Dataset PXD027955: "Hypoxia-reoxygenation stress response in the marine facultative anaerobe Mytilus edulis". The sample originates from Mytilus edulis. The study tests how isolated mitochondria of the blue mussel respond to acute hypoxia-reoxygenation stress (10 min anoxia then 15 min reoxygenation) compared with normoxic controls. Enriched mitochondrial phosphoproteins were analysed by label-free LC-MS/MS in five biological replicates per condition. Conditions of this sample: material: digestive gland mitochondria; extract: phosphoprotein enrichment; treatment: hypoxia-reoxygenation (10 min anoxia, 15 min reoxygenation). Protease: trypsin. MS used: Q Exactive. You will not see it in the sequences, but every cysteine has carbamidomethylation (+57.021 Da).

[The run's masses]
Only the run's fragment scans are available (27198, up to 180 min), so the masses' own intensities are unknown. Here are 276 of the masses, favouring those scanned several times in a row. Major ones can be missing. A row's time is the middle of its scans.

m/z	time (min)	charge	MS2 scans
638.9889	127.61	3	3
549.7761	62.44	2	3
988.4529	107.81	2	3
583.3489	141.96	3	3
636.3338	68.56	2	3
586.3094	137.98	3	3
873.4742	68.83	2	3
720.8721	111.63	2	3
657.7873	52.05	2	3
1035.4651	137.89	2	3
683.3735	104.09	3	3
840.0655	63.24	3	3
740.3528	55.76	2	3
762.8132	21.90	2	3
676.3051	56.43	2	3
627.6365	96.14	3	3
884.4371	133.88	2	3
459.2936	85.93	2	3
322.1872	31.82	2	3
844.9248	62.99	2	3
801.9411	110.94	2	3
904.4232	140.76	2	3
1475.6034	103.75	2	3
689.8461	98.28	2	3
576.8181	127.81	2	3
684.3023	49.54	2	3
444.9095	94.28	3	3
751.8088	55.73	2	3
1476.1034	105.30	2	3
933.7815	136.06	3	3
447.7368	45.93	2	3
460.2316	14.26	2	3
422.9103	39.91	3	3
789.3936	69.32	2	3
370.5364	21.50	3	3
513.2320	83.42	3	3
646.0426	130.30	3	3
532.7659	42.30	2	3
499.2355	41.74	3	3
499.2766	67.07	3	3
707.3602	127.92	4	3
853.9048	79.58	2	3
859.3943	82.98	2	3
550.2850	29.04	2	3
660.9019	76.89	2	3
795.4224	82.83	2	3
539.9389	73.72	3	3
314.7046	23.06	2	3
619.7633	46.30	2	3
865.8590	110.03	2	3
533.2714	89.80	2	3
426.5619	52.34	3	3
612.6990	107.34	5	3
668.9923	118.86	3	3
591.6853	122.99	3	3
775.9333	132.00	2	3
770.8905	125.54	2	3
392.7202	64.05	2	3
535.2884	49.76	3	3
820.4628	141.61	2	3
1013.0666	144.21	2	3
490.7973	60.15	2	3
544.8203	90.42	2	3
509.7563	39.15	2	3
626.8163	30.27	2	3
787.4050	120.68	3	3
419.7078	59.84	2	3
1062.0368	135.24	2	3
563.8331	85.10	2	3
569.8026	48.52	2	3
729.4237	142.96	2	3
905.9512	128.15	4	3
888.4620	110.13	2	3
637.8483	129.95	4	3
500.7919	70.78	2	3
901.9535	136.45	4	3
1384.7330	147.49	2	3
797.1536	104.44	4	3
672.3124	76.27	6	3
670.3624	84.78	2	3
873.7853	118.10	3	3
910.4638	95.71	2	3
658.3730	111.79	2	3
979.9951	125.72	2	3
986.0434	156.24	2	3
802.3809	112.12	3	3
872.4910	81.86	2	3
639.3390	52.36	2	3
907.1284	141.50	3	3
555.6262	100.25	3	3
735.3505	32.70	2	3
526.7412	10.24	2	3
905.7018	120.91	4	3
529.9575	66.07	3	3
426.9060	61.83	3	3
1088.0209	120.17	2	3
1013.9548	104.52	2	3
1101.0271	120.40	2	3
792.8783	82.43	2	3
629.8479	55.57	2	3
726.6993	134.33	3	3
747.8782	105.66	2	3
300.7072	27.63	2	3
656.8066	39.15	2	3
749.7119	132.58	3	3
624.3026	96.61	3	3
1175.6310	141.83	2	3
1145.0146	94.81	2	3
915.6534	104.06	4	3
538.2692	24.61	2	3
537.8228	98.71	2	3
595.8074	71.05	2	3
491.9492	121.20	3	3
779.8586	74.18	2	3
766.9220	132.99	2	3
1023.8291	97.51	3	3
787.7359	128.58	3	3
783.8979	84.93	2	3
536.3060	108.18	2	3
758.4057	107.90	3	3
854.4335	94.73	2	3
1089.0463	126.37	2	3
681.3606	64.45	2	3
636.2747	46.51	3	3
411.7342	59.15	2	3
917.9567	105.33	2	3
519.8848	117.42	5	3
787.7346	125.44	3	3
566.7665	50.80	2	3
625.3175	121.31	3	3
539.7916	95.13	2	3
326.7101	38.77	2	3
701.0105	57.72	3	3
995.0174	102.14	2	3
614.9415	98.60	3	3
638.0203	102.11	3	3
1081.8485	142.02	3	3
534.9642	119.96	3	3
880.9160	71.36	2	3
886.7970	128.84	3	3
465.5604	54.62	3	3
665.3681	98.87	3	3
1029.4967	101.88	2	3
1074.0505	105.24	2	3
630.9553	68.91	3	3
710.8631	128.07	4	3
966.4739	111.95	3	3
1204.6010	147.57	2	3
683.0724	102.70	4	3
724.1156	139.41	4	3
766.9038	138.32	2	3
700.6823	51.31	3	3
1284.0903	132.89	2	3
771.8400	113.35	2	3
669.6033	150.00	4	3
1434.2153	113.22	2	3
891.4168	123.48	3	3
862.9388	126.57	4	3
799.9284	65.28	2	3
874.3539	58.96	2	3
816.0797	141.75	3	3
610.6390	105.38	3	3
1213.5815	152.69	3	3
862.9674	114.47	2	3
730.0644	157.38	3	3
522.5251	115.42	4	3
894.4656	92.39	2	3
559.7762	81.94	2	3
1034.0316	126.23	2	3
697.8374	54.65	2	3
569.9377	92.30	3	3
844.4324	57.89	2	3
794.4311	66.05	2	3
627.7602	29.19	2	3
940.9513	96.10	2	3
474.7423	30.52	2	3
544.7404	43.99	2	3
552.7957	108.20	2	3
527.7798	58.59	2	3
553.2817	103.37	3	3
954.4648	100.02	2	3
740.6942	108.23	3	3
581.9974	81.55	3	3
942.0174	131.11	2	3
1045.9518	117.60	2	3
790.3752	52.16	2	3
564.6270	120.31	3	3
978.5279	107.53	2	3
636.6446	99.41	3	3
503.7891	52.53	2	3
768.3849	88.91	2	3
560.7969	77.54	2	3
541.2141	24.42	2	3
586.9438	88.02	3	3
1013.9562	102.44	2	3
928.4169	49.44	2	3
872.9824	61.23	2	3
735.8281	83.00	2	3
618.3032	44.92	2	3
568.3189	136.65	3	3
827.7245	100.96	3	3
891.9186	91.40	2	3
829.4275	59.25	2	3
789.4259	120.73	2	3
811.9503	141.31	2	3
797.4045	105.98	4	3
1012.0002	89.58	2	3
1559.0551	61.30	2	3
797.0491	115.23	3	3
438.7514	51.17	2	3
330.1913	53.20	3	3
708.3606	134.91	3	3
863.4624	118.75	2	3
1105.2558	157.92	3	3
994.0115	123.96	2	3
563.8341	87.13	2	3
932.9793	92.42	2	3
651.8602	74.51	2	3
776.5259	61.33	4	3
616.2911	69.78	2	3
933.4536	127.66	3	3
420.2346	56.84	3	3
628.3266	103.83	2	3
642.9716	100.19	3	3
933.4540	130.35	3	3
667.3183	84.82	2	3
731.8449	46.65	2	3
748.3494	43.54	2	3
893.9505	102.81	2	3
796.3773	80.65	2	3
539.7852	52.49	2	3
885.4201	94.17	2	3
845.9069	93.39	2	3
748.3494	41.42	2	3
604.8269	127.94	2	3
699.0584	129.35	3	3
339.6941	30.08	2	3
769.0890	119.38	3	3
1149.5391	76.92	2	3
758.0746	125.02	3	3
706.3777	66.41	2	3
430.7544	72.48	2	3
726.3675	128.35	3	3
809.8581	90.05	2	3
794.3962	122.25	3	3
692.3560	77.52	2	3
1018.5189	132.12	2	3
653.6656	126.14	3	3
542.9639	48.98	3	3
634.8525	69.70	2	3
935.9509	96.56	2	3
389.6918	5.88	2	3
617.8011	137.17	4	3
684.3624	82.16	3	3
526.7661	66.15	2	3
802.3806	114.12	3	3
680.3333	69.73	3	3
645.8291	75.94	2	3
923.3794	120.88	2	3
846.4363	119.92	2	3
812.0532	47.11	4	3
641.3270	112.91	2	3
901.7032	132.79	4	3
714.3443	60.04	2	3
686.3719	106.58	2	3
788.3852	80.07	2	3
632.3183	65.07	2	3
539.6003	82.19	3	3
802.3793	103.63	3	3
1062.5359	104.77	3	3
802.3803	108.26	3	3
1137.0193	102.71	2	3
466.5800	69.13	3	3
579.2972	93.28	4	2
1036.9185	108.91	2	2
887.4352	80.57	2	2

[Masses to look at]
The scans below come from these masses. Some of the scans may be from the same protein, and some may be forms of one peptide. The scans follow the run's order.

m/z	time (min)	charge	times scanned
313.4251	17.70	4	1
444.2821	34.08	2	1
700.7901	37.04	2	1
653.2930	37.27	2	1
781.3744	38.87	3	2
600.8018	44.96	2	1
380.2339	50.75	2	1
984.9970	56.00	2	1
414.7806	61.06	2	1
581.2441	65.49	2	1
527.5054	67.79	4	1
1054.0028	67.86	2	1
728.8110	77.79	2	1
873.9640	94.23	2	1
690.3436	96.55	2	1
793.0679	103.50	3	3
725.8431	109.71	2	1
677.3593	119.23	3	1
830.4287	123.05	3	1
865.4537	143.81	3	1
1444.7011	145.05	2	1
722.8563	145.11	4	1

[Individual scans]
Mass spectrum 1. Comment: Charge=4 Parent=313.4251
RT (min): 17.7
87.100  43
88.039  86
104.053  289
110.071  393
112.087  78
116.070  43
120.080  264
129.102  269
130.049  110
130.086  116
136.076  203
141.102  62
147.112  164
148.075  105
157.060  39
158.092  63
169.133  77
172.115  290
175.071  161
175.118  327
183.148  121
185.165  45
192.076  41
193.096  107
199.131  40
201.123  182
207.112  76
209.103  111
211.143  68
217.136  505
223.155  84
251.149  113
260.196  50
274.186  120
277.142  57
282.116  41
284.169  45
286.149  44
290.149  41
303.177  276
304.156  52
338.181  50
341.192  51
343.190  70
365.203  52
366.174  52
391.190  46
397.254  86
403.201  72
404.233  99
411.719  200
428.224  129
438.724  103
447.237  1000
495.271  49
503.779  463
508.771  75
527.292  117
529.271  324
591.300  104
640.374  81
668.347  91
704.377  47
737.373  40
Fragment ions:
y1+ +R	175.118
y2+ +Q	303.177
y4+ +PE	529.271
y5++ +R	343.190
y6++ +H	411.719
y7++ +A	447.237
y8++ +I	503.779
y1-NH3+	158.092
y2-NH3+	286.149
y5-NH3+	668.347
y6-NH3++	403.201
y7-NH3++	438.724
y8-NH3++	495.271
a2+	217.136
internal-AH	209.103
internal-AHR	365.203
Imm-M	104.053
Imm-H	110.071
Imm-R-NH3	112.087
Matches: {"IMIAHRPEQR": "99%"}

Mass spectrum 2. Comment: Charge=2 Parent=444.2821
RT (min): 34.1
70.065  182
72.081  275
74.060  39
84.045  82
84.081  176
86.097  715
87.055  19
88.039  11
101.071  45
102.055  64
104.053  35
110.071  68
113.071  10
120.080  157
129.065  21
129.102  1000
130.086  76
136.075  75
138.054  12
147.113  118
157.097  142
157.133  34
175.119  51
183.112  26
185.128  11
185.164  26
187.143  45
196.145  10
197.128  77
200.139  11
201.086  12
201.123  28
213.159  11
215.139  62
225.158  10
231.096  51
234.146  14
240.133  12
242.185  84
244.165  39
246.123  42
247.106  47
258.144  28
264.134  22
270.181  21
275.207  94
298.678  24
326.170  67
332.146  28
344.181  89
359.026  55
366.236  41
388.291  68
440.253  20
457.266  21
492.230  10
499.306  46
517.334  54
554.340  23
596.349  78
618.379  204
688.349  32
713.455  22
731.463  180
Fragment ions:
y1+ +K	147.113
y2+ +K	275.207
y3+ +L	388.291
y4+ +E	517.334
y5+ +T	618.379
y6+ +L	731.463
y6++	366.236
b2+ +GV	157.097
b3+ +L	270.181
y1-NH3+	130.086
y6-H2O+	713.455
a2+	129.102
a3+	242.185
internal-VL-CO	185.164
internal-LT-CO	187.143
internal-LT-H2O	197.128
internal-VL	213.159
internal-LT	215.139
internal-TE	231.096
internal-LTE-H2O	326.170
internal-LTE	344.181
internal-LTEL	457.266
Imm-V	72.081
Imm-T	74.060
Imm-E-H2O	84.045
Imm-K-NH3	84.081
Imm-L/I	86.097
Imm-E	102.055
Matches: {"GVLTELKK": "99%"}

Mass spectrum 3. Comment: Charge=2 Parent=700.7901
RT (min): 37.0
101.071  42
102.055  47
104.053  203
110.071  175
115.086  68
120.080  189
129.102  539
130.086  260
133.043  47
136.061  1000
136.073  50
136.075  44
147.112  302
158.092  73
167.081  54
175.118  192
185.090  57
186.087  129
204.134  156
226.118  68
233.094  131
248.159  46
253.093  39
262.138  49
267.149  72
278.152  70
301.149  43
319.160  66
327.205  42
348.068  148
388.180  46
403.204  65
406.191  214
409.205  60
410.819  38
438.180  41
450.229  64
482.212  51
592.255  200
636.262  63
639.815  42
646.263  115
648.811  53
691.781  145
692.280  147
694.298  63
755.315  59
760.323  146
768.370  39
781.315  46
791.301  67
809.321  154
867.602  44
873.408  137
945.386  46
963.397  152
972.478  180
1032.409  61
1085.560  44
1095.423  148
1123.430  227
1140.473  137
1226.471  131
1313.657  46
Fragment ions:
y1+ +K	147.112
y2+ +M	278.152
y3+ +C	438.180
y5+ +PG	592.255
y6+ +Y	755.315
y9+ +NDR	1140.473
y10++ +M	636.262
b5+	646.263
b6+ +Y	809.321
b8+ +PG	963.397
b8++	482.212
b9+ +C	1123.430
y1-H2O+	129.102
y1-NH3+	130.086
b6-H2O+	791.301
b8-H2O+	945.386
a1+	102.055
a2+	233.094
a9+	1095.423
p-H2O++	691.781
p-NH3++	692.280
Imm-M	104.053
Imm-C(cam)	133.043
Imm-Y	136.075
Matches: {"EMNDRYPGCMK": "99%"}

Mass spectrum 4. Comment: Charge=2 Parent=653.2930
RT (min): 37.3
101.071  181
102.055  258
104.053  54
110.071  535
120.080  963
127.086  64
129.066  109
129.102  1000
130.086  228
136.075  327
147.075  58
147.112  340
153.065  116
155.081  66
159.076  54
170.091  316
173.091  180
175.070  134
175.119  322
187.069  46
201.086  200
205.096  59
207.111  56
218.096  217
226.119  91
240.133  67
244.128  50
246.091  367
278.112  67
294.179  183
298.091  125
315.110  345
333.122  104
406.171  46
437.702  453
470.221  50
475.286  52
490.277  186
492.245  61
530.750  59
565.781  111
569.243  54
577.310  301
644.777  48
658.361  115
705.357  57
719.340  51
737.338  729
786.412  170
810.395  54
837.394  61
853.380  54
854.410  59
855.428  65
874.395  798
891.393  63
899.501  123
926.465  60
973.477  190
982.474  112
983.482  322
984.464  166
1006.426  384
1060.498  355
Fragment ions:
y1+ +R	175.119
y4+ +PAF	490.277
y5+ +S	577.310
y6+ +C	737.338
y7+ +H	874.395
y7++	437.702
y9+ +SV	1060.498
y9++	530.750
b2+ +NM	246.091
b3+ +S	333.122
b5+ +VH	569.243
b3-H2O+	315.110
a2+	218.096
p-NH3++	644.777
Imm-M	104.053
Imm-H	110.071
Imm-F	120.080
Matches: {"NMSVHCSPAFR": "99%"}

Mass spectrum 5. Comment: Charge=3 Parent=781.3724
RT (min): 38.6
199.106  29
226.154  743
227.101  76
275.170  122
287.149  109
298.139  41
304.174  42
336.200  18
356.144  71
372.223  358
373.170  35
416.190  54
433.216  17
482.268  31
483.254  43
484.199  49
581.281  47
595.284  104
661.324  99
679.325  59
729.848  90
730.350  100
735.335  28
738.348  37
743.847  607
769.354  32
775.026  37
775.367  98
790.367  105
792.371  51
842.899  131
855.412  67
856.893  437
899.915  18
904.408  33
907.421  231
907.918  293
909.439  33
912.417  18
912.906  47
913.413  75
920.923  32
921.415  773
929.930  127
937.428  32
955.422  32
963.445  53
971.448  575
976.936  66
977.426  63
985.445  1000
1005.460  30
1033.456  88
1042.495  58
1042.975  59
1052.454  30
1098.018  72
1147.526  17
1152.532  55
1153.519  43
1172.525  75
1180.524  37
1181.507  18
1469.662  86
Fragment ions:
y2+ +KQ	275.170
y3+ +P	372.223
y7+	855.412
b2+ +FR	304.174
b3+ +E	433.216
b5+ +VE	661.324
b6+ +E	790.367
b8+ +GG	904.408
b9+ +E	1033.456
b10++ +R	595.284
b12++ +PA	679.325
b13++ +E	743.847
b14++ +P	792.371
b15++ +E	856.893
b16++ +E	921.415
b17++ +Q	985.445
b19++ +PK	1098.018
y4-H2O+	482.268
y4-NH3+	483.254
b2-NH3+	287.149
b3-NH3+	416.190
b10-NH3+	1172.525
b13-NH3+	1469.662
b13-NH3++	735.335
b16-H2O++	912.417
b16-NH3++	912.906
b17-NH3++	976.936
a9+	1005.460
p-H2O+++	775.026
p-NH3+++	775.367
internal-EP-CO	199.106
internal-PK	226.154
internal-EP	227.101
internal-PAE	298.139
internal-EPE	356.144
internal-PEEQ	484.199
b16-NH3++ 13C	913.413
Matches: {"FREVEEGGERPAEPEEQPKQ picked at isotope +1": "99%"}

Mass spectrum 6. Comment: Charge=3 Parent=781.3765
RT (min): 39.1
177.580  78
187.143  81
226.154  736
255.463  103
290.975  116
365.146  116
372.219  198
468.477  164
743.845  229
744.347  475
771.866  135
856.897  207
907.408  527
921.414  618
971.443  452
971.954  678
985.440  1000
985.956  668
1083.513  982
Fragment ions:
y3+ +PKQ	372.219
b13++	743.845
b15++ +PE	856.897
b16++ +E	921.414
b17++ +Q	985.440
b13++ 13C	744.347
Matches: {"FREVEEGGERPAEPEEQPKQ picked at isotope +1": "60%", "something else": "40%"}

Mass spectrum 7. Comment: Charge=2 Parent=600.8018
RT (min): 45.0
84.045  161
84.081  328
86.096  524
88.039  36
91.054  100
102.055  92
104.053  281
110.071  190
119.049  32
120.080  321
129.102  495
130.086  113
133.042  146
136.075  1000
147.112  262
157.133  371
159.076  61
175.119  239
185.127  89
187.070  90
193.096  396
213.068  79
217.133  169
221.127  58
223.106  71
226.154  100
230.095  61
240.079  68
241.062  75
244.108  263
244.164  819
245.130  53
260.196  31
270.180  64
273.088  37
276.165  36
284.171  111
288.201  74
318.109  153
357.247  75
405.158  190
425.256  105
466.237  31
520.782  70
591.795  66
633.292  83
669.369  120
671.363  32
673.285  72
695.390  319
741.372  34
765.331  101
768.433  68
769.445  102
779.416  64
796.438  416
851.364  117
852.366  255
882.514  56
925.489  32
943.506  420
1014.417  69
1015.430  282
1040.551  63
Fragment ions:
y1+ +R	175.119
y2+ +I	288.201
y3+ +H	425.256
y6+ +GNV	695.390
y7+ +T	796.438
y8+ +F	943.506
y9+ +P	1040.551
y9++	520.782
b3+ +CPF	405.158
y7-NH3+	779.416
y8-H2O+	925.489
b2-H2O+	240.079
a1+	133.042
a2+	230.095
p-H2O++	591.795
Imm-L/I	86.096
Imm-H	110.071
Imm-F	120.080
Matches: {"CPFTGNVHIR": "99%"}

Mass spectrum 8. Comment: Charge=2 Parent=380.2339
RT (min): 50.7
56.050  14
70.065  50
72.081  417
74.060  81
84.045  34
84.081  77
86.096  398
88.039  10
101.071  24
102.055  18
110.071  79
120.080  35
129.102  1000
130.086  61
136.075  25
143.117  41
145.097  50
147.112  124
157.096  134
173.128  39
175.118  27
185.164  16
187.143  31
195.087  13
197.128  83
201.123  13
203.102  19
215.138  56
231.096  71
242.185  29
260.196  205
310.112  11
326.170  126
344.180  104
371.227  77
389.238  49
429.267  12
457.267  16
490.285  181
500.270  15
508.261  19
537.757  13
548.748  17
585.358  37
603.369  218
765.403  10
Relative to scan 2, this peptide measures about 128.10 Da lighter. The peaks in common include that scan's b2+ and y1+. Moved by the same mass: that scan's y3+ to 260.196 (y2+ here), y4+ to 389.238 (y3+ here), y5+ to 490.285 (y4+ here), y6+ to 603.369 (y5+ here).
Fragment ions:
y1+ +K	147.112
y2+ +L	260.196
y3+ +E	389.238
y4+ +T	490.285
y5+ +L	603.369
b2+ +GV	157.096
b4+ +LT	371.227
b5+ +E	500.270
y1-NH3+	130.086
y5-H2O+	585.358
a2+	129.102
a3+	242.185
internal-LT-CO	187.143
internal-LT-H2O	197.128
internal-TE-CO	203.102
internal-LT	215.138
internal-TE	231.096
internal-LTE-H2O	326.170
internal-LTE	344.180
internal-LTEL	457.267
Imm-V	72.081
Imm-T	74.060
Imm-E-H2O	84.045
Imm-K-NH3	84.081
Imm-L/I	86.096
Imm-E	102.055
Matches: {"GVLTELK": "99%"}

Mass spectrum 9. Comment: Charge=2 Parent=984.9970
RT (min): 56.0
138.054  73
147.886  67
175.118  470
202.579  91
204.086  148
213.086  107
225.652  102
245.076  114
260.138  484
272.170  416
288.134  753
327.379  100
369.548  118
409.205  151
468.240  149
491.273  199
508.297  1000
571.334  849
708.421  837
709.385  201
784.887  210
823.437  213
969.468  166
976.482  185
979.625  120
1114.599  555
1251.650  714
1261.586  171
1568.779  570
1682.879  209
Fragment ions:
y1+ +R	175.118
y4+ +PHV	508.297
y6+ +TV	708.421
y7+ +D	823.437
y9+ +KY	1114.599
y10+ +H	1251.650
y13+ +STE	1568.779
y13++	784.887
b2+ +TW	288.134
b10+	1261.586
y4-NH3+	491.273
y8-NH3+	969.468
a2+	260.138
p-NH3++	976.482
Matches: {"TWISTEHKYDTVPHVR": "99%"}

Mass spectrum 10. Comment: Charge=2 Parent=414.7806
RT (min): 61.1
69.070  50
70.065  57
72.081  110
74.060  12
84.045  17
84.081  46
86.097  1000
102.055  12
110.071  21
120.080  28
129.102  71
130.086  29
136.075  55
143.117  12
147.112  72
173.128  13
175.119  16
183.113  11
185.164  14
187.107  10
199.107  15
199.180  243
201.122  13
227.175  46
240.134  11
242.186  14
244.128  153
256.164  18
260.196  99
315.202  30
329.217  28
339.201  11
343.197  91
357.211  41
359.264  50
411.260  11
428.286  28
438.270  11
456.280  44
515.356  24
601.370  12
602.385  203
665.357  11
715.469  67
Fragment ions:
y1+ +K	147.112
y2+ +L	260.196
y3+ +V	359.264
y5+ +GV	515.356
y6+ +S	602.385
y7+ +L	715.469
b2+ +IL	227.175
y1-H2O+	129.102
y1-NH3+	130.086
y2-H2O+	242.186
a2+	199.180
internal-LS-CO	173.128
internal-LS-H2O	183.113
internal-LS	201.122
internal-SGV	244.128
internal-GVV	256.164
internal-SGVV	343.197
internal-LSGV	357.211
Imm-V	72.081
Imm-K-NH3	84.081
Imm-L/I	86.097
Matches: {"ILSGVVLK": "99%"}

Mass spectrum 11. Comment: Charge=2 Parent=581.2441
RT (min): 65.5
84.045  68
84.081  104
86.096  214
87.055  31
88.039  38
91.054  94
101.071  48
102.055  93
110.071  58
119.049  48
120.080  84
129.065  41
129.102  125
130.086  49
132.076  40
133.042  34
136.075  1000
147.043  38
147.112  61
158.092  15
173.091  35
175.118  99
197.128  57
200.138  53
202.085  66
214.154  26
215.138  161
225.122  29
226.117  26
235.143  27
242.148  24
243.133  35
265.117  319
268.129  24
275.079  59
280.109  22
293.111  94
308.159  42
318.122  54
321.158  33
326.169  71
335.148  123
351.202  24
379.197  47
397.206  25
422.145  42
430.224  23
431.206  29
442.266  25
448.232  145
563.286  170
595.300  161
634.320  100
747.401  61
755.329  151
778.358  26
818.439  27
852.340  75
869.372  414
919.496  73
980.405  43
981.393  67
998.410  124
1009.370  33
Fragment ions:
y1+ +R	175.118
y2+ +C	335.148
y3+ +L	448.232
y4+ +F	595.300
y5+ +C	755.329
y6+ +N	869.372
y7+ +E	998.410
b2+ +YE	293.111
y1-NH3+	158.092
y2-NH3+	318.122
y3-H2O+	430.224
y3-NH3+	431.206
y6-NH3+	852.340
y7-H2O+	980.405
y7-NH3+	981.393
a2+	265.117
internal-NC	275.079
internal-NCF	422.145
Imm-E-H2O	84.045
Imm-L/I	86.096
Imm-N	87.055
Imm-E	102.055
Imm-F	120.080
Imm-C(cam)	133.042
Imm-Y	136.075
Matches: {"YENCFLCR": "99%"}
Likely interfering peptide: EITALAPSTMK/2 at m/z 581.31, with y1+ 147.112, b2+ 243.133, y3+ 379.197, y5+ 563.286, y6+ 634.320, y7+ 747.401, y8+ 818.439

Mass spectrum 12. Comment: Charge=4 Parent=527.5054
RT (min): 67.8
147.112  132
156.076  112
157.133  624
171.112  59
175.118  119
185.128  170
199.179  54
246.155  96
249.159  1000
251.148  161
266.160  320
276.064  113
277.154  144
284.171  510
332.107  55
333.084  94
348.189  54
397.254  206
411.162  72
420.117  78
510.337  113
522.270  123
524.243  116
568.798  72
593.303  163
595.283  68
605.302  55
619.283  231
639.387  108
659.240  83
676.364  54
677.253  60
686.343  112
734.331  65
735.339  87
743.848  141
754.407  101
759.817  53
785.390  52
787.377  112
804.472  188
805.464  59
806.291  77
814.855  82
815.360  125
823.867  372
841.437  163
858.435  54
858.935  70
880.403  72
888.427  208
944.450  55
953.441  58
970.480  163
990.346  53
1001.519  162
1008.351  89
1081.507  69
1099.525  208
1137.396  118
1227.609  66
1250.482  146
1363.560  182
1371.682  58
Fragment ions:
y1+ +K	147.112
y2+ +H	284.171
y3+ +I	397.254
y4+ +I	510.337
y5+ +E	639.387
y6+ +D	754.407
y7+ +S	841.437
y8+ +E	970.480
y9+ +E	1099.525
y10+ +K	1227.609
y12+ +GS	1371.682
y12++	686.343
y13++ +D	743.848
y14++ +C	823.867
b2+ +AL	185.128
b3+ +Y	348.189
y2-H2O+	266.160
y9-H2O+	1081.507
y10-H2O++	605.302
y13-NH3++	735.339
y14-H2O++	814.855
y14-NH3++	815.360
a2+	157.133
internal-LY-CO	249.159
internal-IH	251.148
internal-CD	276.064
internal-LY	277.154
internal-ESD	332.107
internal-CDG	333.084
internal-CDGS	420.117
Matches: {"ALYICDGSKEESDEIIHK": "99%"}

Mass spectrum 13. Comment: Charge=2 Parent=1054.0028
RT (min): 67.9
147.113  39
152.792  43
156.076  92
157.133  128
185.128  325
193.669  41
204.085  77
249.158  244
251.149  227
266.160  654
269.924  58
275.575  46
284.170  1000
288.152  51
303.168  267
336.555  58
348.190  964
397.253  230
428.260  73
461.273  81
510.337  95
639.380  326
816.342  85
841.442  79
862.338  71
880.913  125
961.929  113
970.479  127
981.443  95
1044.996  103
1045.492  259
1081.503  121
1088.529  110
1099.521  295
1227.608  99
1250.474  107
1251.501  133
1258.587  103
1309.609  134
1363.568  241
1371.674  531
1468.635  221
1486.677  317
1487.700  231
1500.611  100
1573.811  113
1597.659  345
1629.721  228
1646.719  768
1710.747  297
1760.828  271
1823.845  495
The same neutral mass as scan 12, in a different charge state and at about the same time. Shared peaks include that scan's y3+, y4+, y5+, y7+, y8+, y9+, y10+ and y12+.
Fragment ions:
y1+ +K	147.113
y2+ +H	284.170
y3+ +I	397.253
y4+ +I	510.337
y5+ +E	639.380
y7+ +SD	841.442
y8+ +E	970.479
y9+ +E	1099.521
y10+ +K	1227.608
y12+ +GS	1371.674
y14+ +CD	1646.719
y16++ +YI	961.929
b2+ +AL	185.128
b3+ +Y	348.190
b4+ +I	461.273
b14+	1597.659
b15+ +I	1710.747
b16+ +I	1823.845
y2-H2O+	266.160
y9-H2O+	1081.503
a2+	157.133
p-H2O++	1044.996
p-NH3++	1045.492
internal-IH	251.149
Matches: {"ALYICDGSKEESDEIIHK": "99%"}

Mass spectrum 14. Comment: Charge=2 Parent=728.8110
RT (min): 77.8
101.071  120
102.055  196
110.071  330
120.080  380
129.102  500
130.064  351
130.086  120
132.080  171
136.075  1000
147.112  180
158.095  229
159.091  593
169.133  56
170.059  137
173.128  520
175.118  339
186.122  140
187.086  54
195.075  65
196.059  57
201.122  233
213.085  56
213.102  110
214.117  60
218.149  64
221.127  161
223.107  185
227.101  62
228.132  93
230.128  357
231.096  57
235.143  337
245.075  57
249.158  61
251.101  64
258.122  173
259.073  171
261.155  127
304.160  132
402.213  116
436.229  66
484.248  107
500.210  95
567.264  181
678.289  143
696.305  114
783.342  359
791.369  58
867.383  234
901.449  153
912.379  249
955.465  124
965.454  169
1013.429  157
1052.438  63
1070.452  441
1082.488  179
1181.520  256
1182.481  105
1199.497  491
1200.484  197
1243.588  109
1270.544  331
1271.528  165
Fragment ions:
y1+ +R	175.118
y3+ +FN	436.229
y4+ +M	567.264
y5+ +E	696.305
y6+ +S	783.342
y7+ +E	912.379
y8+ +T	1013.429
y9+ +G	1070.452
y10+ +E	1199.497
y11+ +A	1270.544
b2+ +WA	258.122
y9-H2O+	1052.438
y10-NH3+	1182.481
a2+	230.128
Imm-E	102.055
Imm-F	120.080
Imm-W	159.091
Matches: {"WAEGTESEMFNR": "99%"}

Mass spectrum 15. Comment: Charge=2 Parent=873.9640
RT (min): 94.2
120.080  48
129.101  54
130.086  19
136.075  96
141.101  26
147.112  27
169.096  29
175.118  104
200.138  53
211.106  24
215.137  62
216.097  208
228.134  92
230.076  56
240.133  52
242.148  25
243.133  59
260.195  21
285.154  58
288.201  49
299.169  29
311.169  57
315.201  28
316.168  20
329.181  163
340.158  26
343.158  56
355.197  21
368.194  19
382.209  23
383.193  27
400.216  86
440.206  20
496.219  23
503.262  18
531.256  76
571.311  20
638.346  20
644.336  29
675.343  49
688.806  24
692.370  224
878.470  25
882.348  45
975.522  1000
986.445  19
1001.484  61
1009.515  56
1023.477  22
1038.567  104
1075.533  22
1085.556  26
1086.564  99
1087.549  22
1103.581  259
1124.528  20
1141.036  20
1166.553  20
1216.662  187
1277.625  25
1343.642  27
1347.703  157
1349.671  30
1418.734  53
Fragment ions:
y1+ +R	175.118
y6+	692.370
y8+ +SV	878.470
y9+ +P	975.522
y10+ +Q	1103.581
y11+ +L	1216.662
y12+ +M	1347.703
y13+ +A	1418.734
b2+ +TN	216.097
b3+ +L	329.181
b4+ +A	400.216
b5+ +M	531.256
b6+ +L	644.336
y6-NH3+	675.343
b3-H2O+	311.169
b4-H2O+	382.209
b4-NH3+	383.193
a5+	503.262
internal-NL-CO	200.138
internal-NL	228.134
internal-LQ	242.148
internal-NLA	299.169
internal-LAM	316.168
Imm-Y	136.075
Matches: {"TNLAMLQPSVPGYTVR": "99%"}

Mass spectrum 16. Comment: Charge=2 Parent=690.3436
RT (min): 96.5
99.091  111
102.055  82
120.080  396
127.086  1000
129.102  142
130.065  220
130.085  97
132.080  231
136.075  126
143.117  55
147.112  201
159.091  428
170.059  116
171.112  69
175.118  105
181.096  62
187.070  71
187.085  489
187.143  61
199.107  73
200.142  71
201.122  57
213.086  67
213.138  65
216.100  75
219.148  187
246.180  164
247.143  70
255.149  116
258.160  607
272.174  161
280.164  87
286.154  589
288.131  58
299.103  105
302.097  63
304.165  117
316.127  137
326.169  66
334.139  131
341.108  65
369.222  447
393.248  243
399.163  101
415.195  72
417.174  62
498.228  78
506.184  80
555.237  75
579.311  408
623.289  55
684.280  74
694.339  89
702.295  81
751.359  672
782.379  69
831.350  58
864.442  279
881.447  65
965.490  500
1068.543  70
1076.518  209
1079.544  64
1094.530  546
Fragment ions:
y1+ +K	147.112
y2+ +V	246.180
y3+ +F	393.248
y5+ +GE	579.311
y6+ +D	694.339
y7+ +G	751.359
y8+ +L	864.442
y9+ +T	965.490
y10+ +E	1094.530
b2+ +VW	286.154
b3+ +E	415.195
y1-H2O+	129.102
y1-NH3+	130.085
y10-H2O+	1076.518
b4-H2O+	498.228
a2+	258.160
internal-LG-CO	143.117
internal-LG	171.112
internal-GE	187.070
internal-FV-CO	219.148
internal-FV	247.143
internal-WE-CO	288.131
internal-DGE	302.097
internal-WE	316.127
internal-GEF	334.139
internal-WET-H2O	399.163
internal-WET	417.174
Imm-E	102.055
Imm-F	120.080
Imm-W	159.091
Matches: {"VWETLGDGEFVK": "99%"}

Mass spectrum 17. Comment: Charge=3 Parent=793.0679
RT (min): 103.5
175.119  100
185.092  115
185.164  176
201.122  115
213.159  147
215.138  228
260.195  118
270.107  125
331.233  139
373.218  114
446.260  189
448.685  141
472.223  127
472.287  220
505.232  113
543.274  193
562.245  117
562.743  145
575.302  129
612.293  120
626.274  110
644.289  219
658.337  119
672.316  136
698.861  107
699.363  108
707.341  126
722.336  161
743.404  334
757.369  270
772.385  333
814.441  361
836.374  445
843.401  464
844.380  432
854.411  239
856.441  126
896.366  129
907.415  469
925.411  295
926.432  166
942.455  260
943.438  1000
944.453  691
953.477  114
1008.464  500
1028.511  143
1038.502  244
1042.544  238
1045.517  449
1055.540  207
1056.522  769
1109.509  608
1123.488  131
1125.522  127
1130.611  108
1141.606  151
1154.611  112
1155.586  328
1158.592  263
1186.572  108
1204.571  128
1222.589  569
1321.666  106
Fragment ions:
y1+ +R	175.119
y3+ +PT	373.218
y4+ +V	472.287
y7+ +GVD	743.404
y8+ +A	814.441
y10+ +DI	1042.544
y11+ +V	1141.606
b7+	896.366
b7++	448.685
b8++ +L	505.232
b9+ +N	1123.488
b9++	562.245
b17-H2O++	944.453
b9++ 13C	562.743
Matches: {"DHHNTQYLNIVDIAGVDVPTR": "99%"}

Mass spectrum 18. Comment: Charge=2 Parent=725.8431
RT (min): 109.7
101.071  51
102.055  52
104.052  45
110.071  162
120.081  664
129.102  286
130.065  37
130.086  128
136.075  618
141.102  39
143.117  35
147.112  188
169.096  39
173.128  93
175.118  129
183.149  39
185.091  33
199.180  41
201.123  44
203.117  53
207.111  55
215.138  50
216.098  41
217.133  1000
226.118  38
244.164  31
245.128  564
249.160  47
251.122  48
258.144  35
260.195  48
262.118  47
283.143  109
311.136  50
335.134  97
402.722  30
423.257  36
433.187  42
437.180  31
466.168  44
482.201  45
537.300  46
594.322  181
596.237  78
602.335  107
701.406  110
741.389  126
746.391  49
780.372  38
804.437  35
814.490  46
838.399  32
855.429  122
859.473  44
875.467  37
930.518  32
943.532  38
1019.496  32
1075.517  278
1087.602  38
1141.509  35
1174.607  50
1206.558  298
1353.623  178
Fragment ions:
y1+ +K	147.112
y2+ +L	260.195
y3+ +Y	423.257
y4+ +N	537.300
y5+ +G	594.322
y6+ +F	741.389
y7+ +N	855.429
y9+ +GY	1075.517
y10+ +M	1206.558
y11+ +F	1353.623
b2+ +PF	245.128
b4+ +MG	433.187
y1-H2O+	129.102
y1-NH3+	130.086
y7-NH3+	838.399
a2+	217.133
internal-NF	262.118
internal-GYN	335.134
internal-GYNF	482.201
Imm-M	104.052
Imm-F	120.081
Imm-Y	136.075
Matches: {"PFMGYNFGNYLK": "99%"}

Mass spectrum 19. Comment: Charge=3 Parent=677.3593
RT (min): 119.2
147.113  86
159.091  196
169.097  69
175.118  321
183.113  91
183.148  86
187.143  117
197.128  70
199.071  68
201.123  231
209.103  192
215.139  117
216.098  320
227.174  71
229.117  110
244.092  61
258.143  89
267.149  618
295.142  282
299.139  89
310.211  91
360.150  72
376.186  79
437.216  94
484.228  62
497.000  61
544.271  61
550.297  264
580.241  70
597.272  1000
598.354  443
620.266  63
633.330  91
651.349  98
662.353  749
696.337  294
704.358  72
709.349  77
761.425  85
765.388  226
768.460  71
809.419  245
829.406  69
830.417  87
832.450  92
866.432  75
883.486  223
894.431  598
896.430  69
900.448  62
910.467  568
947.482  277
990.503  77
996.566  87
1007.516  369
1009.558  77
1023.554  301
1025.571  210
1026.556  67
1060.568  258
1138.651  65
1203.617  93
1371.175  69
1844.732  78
Fragment ions:
y1+ +R	175.118
y4+ +GHD	484.228
y5+ +P[+15.9949]	597.272
y5++	299.139
y6+ +V	696.337
y7+ +L	809.419
y8+ +T	910.467
y9+ +L	1023.554
b2+ +HA	209.103
b4+ +LD	437.216
b5+ +L	550.297
b6+ +T	651.349
b7+ +N	765.388
b8+ +E	894.431
b9+ +L	1007.516
y5-NH3+	580.241
b6-H2O+	633.330
b11-H2O+	1203.617
a8+	866.432
internal-LT-CO	187.143
internal-LT-H2O	197.128
internal-LD-CO	201.123
internal-LT	215.139
internal-TN	216.098
internal-LL	227.174
internal-LD	229.117
internal-NE	244.092
Matches: {"HALDLTNELLTLVP[+15.9949]GHDR": "75%", "something else": "25%"}

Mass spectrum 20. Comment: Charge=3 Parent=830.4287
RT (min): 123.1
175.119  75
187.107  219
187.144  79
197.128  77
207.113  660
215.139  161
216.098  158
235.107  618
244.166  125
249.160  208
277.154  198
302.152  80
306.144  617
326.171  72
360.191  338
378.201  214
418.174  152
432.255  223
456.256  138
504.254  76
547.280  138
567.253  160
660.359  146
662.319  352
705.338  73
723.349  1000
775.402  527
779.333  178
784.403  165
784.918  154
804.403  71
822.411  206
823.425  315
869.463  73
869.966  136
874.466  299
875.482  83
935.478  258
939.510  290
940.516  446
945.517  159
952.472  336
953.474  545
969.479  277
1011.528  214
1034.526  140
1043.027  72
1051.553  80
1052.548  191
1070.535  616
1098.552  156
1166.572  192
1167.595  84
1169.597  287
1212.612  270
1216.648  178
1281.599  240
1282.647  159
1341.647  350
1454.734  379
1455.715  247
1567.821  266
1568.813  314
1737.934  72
Fragment ions:
y1+ +R	175.119
y4+ +NSQ	504.254
y6+ +SA	662.319
y7+ +L	775.402
y8+ +V	874.466
y9+ +H	1011.528
y10+ +S	1098.552
y11+ +N	1212.612
y12+ +E	1341.647
y13+ +L	1454.734
y14+ +L	1567.821
y14++	784.403
y16+ +AV	1737.934
y16++	869.463
b2+ +SF	235.107
b3+ +A	306.144
b10+	1034.526
a2+	207.113
internal-MAV	302.152
internal-SQMA	418.174
y16++ 13C	869.966
y14+ 13C	1568.813
Matches: {"SFAVSQMAVLLENSHVLSANSQR picked at isotope +1": "98%"}

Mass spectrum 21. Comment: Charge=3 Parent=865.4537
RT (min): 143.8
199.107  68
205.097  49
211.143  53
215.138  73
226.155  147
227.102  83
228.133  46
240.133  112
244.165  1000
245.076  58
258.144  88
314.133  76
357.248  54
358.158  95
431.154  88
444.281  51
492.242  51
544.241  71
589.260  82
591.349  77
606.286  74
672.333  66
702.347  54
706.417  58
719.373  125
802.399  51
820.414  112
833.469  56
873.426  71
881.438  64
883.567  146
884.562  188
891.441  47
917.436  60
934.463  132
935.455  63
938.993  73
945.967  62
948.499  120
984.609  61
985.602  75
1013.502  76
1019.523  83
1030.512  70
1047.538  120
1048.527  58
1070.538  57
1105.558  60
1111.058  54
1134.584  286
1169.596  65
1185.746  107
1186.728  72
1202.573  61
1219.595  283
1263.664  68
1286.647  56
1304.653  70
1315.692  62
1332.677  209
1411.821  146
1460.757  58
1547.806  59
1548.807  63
Fragment ions:
y2+ +PK	244.165
y3+ +I	357.248
y4+ +S	444.281
y5+ +F	591.349
y7+ +EL	833.469
y8+ +D	948.499
y9+ +W	1134.584
y13+	1547.806
b2+ +KE	258.144
b4+ +SF	492.242
b5+ +N	606.286
b6+ +L	719.373
b7+ +T	820.414
b8+ +N	934.463
b9+ +L	1047.538
b11+ +GD	1219.595
b12+ +L	1332.677
b13+ +K	1460.757
b15++ +WD	881.438
b16++ +E	945.967
y2-H2O+	226.155
b2-H2O+	240.133
b5-NH3+	589.260
b6-NH3+	702.347
b7-H2O+	802.399
b8-NH3+	917.436
b9-NH3+	1030.512
b11-NH3+	1202.573
b19-NH3++	1111.058
internal-IP	211.143
internal-LT	215.138
internal-NL	228.133
internal-DE	245.076
internal-DEL	358.158
internal-WDE	431.154
internal-WDEL	544.241
y13+ 13C	1548.807
Matches: {"KESFNLTNLGDLKWDELFSIPK": "99%"}

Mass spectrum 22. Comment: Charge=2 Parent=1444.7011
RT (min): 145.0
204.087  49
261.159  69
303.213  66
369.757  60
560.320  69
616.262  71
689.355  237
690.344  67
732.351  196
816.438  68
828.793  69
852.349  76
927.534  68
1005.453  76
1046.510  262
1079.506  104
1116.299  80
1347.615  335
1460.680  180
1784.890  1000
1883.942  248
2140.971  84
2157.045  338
Fragment ions:
y2+ +KR	303.213
y4+ +QE	560.320
y5+ +E	689.355
y8+ +ELD	1046.510
y10+ +WD	1347.615
y11+ +I	1460.680
y14+ +PQV	1784.890
y15+ +V	1883.942
y18+ +GTD	2157.045
b2+ +FL	261.159
b6+	732.351
b9+ +GTD	1005.453
b5-NH3+	616.262
Matches: {"FLEDQVGTDVPQVIWDELDEQEKR": "90%"}

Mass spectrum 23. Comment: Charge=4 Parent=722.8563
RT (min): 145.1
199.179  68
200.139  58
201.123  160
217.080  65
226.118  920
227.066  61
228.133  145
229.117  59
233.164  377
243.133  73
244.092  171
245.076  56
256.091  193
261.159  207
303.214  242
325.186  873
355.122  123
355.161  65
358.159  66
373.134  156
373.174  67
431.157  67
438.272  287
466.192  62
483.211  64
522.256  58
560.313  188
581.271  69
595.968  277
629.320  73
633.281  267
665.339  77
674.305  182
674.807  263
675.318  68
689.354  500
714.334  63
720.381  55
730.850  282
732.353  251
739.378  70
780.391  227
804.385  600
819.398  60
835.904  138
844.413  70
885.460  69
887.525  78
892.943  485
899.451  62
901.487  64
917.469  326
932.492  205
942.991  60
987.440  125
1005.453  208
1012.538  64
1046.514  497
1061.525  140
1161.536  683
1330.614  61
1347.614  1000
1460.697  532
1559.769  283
Same neutral mass as scan 22, at another charge and at about the same time. Shared peaks include that scan's b6+, b9+, y2+, y4+, y5+, y8+, y10+ and y11+.
Fragment ions:
y2+ +KR	303.214
y4+ +QE	560.313
y5+ +E	689.354
y6+ +D	804.385
y7+ +L	917.469
y8+ +E	1046.514
y9+ +D	1161.536
y9++	581.271
y10+ +W	1347.614
y10++	674.305
y11+ +I	1460.697
y11++	730.850
y12+ +V	1559.769
y12++	780.391
y13++ +Q	844.413
y14++ +P	892.943
b2+ +FL	261.159
b5+ +EDQ	633.281
b6+ +V	732.353
b9+ +GTD	1005.453
y7-H2O+	899.451
y13-NH3++	835.904
b6-H2O+	714.334
b9-H2O+	987.440
a2+	233.164
internal-QV-CO	200.139
internal-LD-CO	201.123
internal-TD	217.080
internal-PQ	226.118
internal-ED-H2O	227.066
internal-QV	228.133
internal-LD	229.117
internal-LE	243.133
internal-DQ	244.092
internal-ED	245.076
internal-VPQ	325.186
internal-EDQ-H2O	355.122
internal-LED	358.159
internal-EDQ	373.134
internal-VGTD	373.174
internal-WDE	431.157
internal-PQVI	438.272
internal-PQVIWD	739.378
y10++ 13C	674.807
Matches: {"FLEDQVGTDVPQVIWDELDEQEKR": "99%"}

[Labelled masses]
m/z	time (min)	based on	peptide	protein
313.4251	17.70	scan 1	IMIAHRPEQR	a variant or close relative of phosphoenolpyruvate carboxykinase (GTP) (A0A8S3UYT5)
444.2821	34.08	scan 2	GVLTELKK	phosphoenolpyruvate carboxykinase (GTP) (A0A8S3UYT5)
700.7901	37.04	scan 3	EMNDRYPGCMK	phosphoenolpyruvate carboxykinase (GTP) (A0A8S3UYT5)
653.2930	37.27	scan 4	NMSVHCSPAFR	Small ribosomal subunit protein uS17 (A0A8S3QVD1)
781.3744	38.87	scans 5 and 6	FREVEEGGERPAEPEEQPKQ picked at isotope +1	NADH dehydrogenase [ubiquinone] iron-sulfur protein 3, mitochondrial (A0A8S3PMQ7)
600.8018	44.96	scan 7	CPFTGNVHIR	Small ribosomal subunit protein uS17 (A0A8S3QVD1)
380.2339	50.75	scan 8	GVLTELK	phosphoenolpyruvate carboxykinase (GTP) (A0A8S3UYT5)
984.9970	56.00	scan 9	TWISTEHKYDTVPHVR	phosphoenolpyruvate carboxykinase (GTP) (A0A8S3UYT5)
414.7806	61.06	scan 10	ILSGVVLK	Small ribosomal subunit protein uS17 (A0A8S3QVD1)
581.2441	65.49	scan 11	YENCFLCR	phosphoenolpyruvate carboxykinase (GTP) (A0A8S3UYT5)
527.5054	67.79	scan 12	ALYICDGSKEESDEIIHK	phosphoenolpyruvate carboxykinase (GTP) (A0A8S3UYT5)
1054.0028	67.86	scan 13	ALYICDGSKEESDEIIHK	phosphoenolpyruvate carboxykinase (GTP) (A0A8S3UYT5)
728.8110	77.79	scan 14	WAEGTESEMFNR	DNA polymerase subunit gamma-1 (A0A8S3SMI3)
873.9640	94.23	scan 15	TNLAMLQPSVPGYTVR	phosphoenolpyruvate carboxykinase (GTP) (A0A8S3UYT5)
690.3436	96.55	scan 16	VWETLGDGEFVK	phosphoenolpyruvate carboxykinase (GTP) (A0A8S3UYT5)
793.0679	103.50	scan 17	DHHNTQYLNIVDIAGVDVPTR	NADH dehydrogenase [ubiquinone] iron-sulfur protein 3, mitochondrial (A0A8S3PMQ7)
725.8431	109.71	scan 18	PFMGYNFGNYLK	phosphoenolpyruvate carboxykinase (GTP) (A0A8S3UYT5)
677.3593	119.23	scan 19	HALDLTNELLTLVP[+15.9949]GHDR (uncertain)	procollagen-proline 4-dioxygenase (A0A8S3S615), if the peptide is right
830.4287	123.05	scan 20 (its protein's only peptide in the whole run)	SFAVSQMAVLLENSHVLSANSQR picked at isotope +1	AP3D (A0A8S3S041) (rests on one peptide)
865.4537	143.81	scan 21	KESFNLTNLGDLKWDELFSIPK	phosphoenolpyruvate carboxykinase (GTP) (A0A8S3UYT5)
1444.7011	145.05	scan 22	FLEDQVGTDVPQVIWDELDEQEKR	phosphoenolpyruvate carboxykinase (GTP) (A0A8S3UYT5)
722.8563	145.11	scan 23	FLEDQVGTDVPQVIWDELDEQEKR	phosphoenolpyruvate carboxykinase (GTP) (A0A8S3UYT5)

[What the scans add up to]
- Scans 1, 2, 3, 8, 9, 11, 12, 13, 15, 16, 18, 21, 22 and 23: 12 peptides of phosphoenolpyruvate carboxykinase (GTP) (MEDL_62370, A0A8S3UYT5) or of its close relatives.
- Scans 4, 7 and 10: 3 peptides of Small ribosomal subunit protein uS17 (MEDL_13170, A0A8S3QVD1). These scans cover residues 55-64, 67-74 and 103-113 of its 202 residues.
- Scans 5 and 17: 2 peptides of NADH dehydrogenase [ubiquinone] iron-sulfur protein 3, mitochondrial (MEDL_313, A0A8S3PMQ7). These scans cover residues 103-123 and 246-265 of its 265 residues. Scan 6 may belong here too.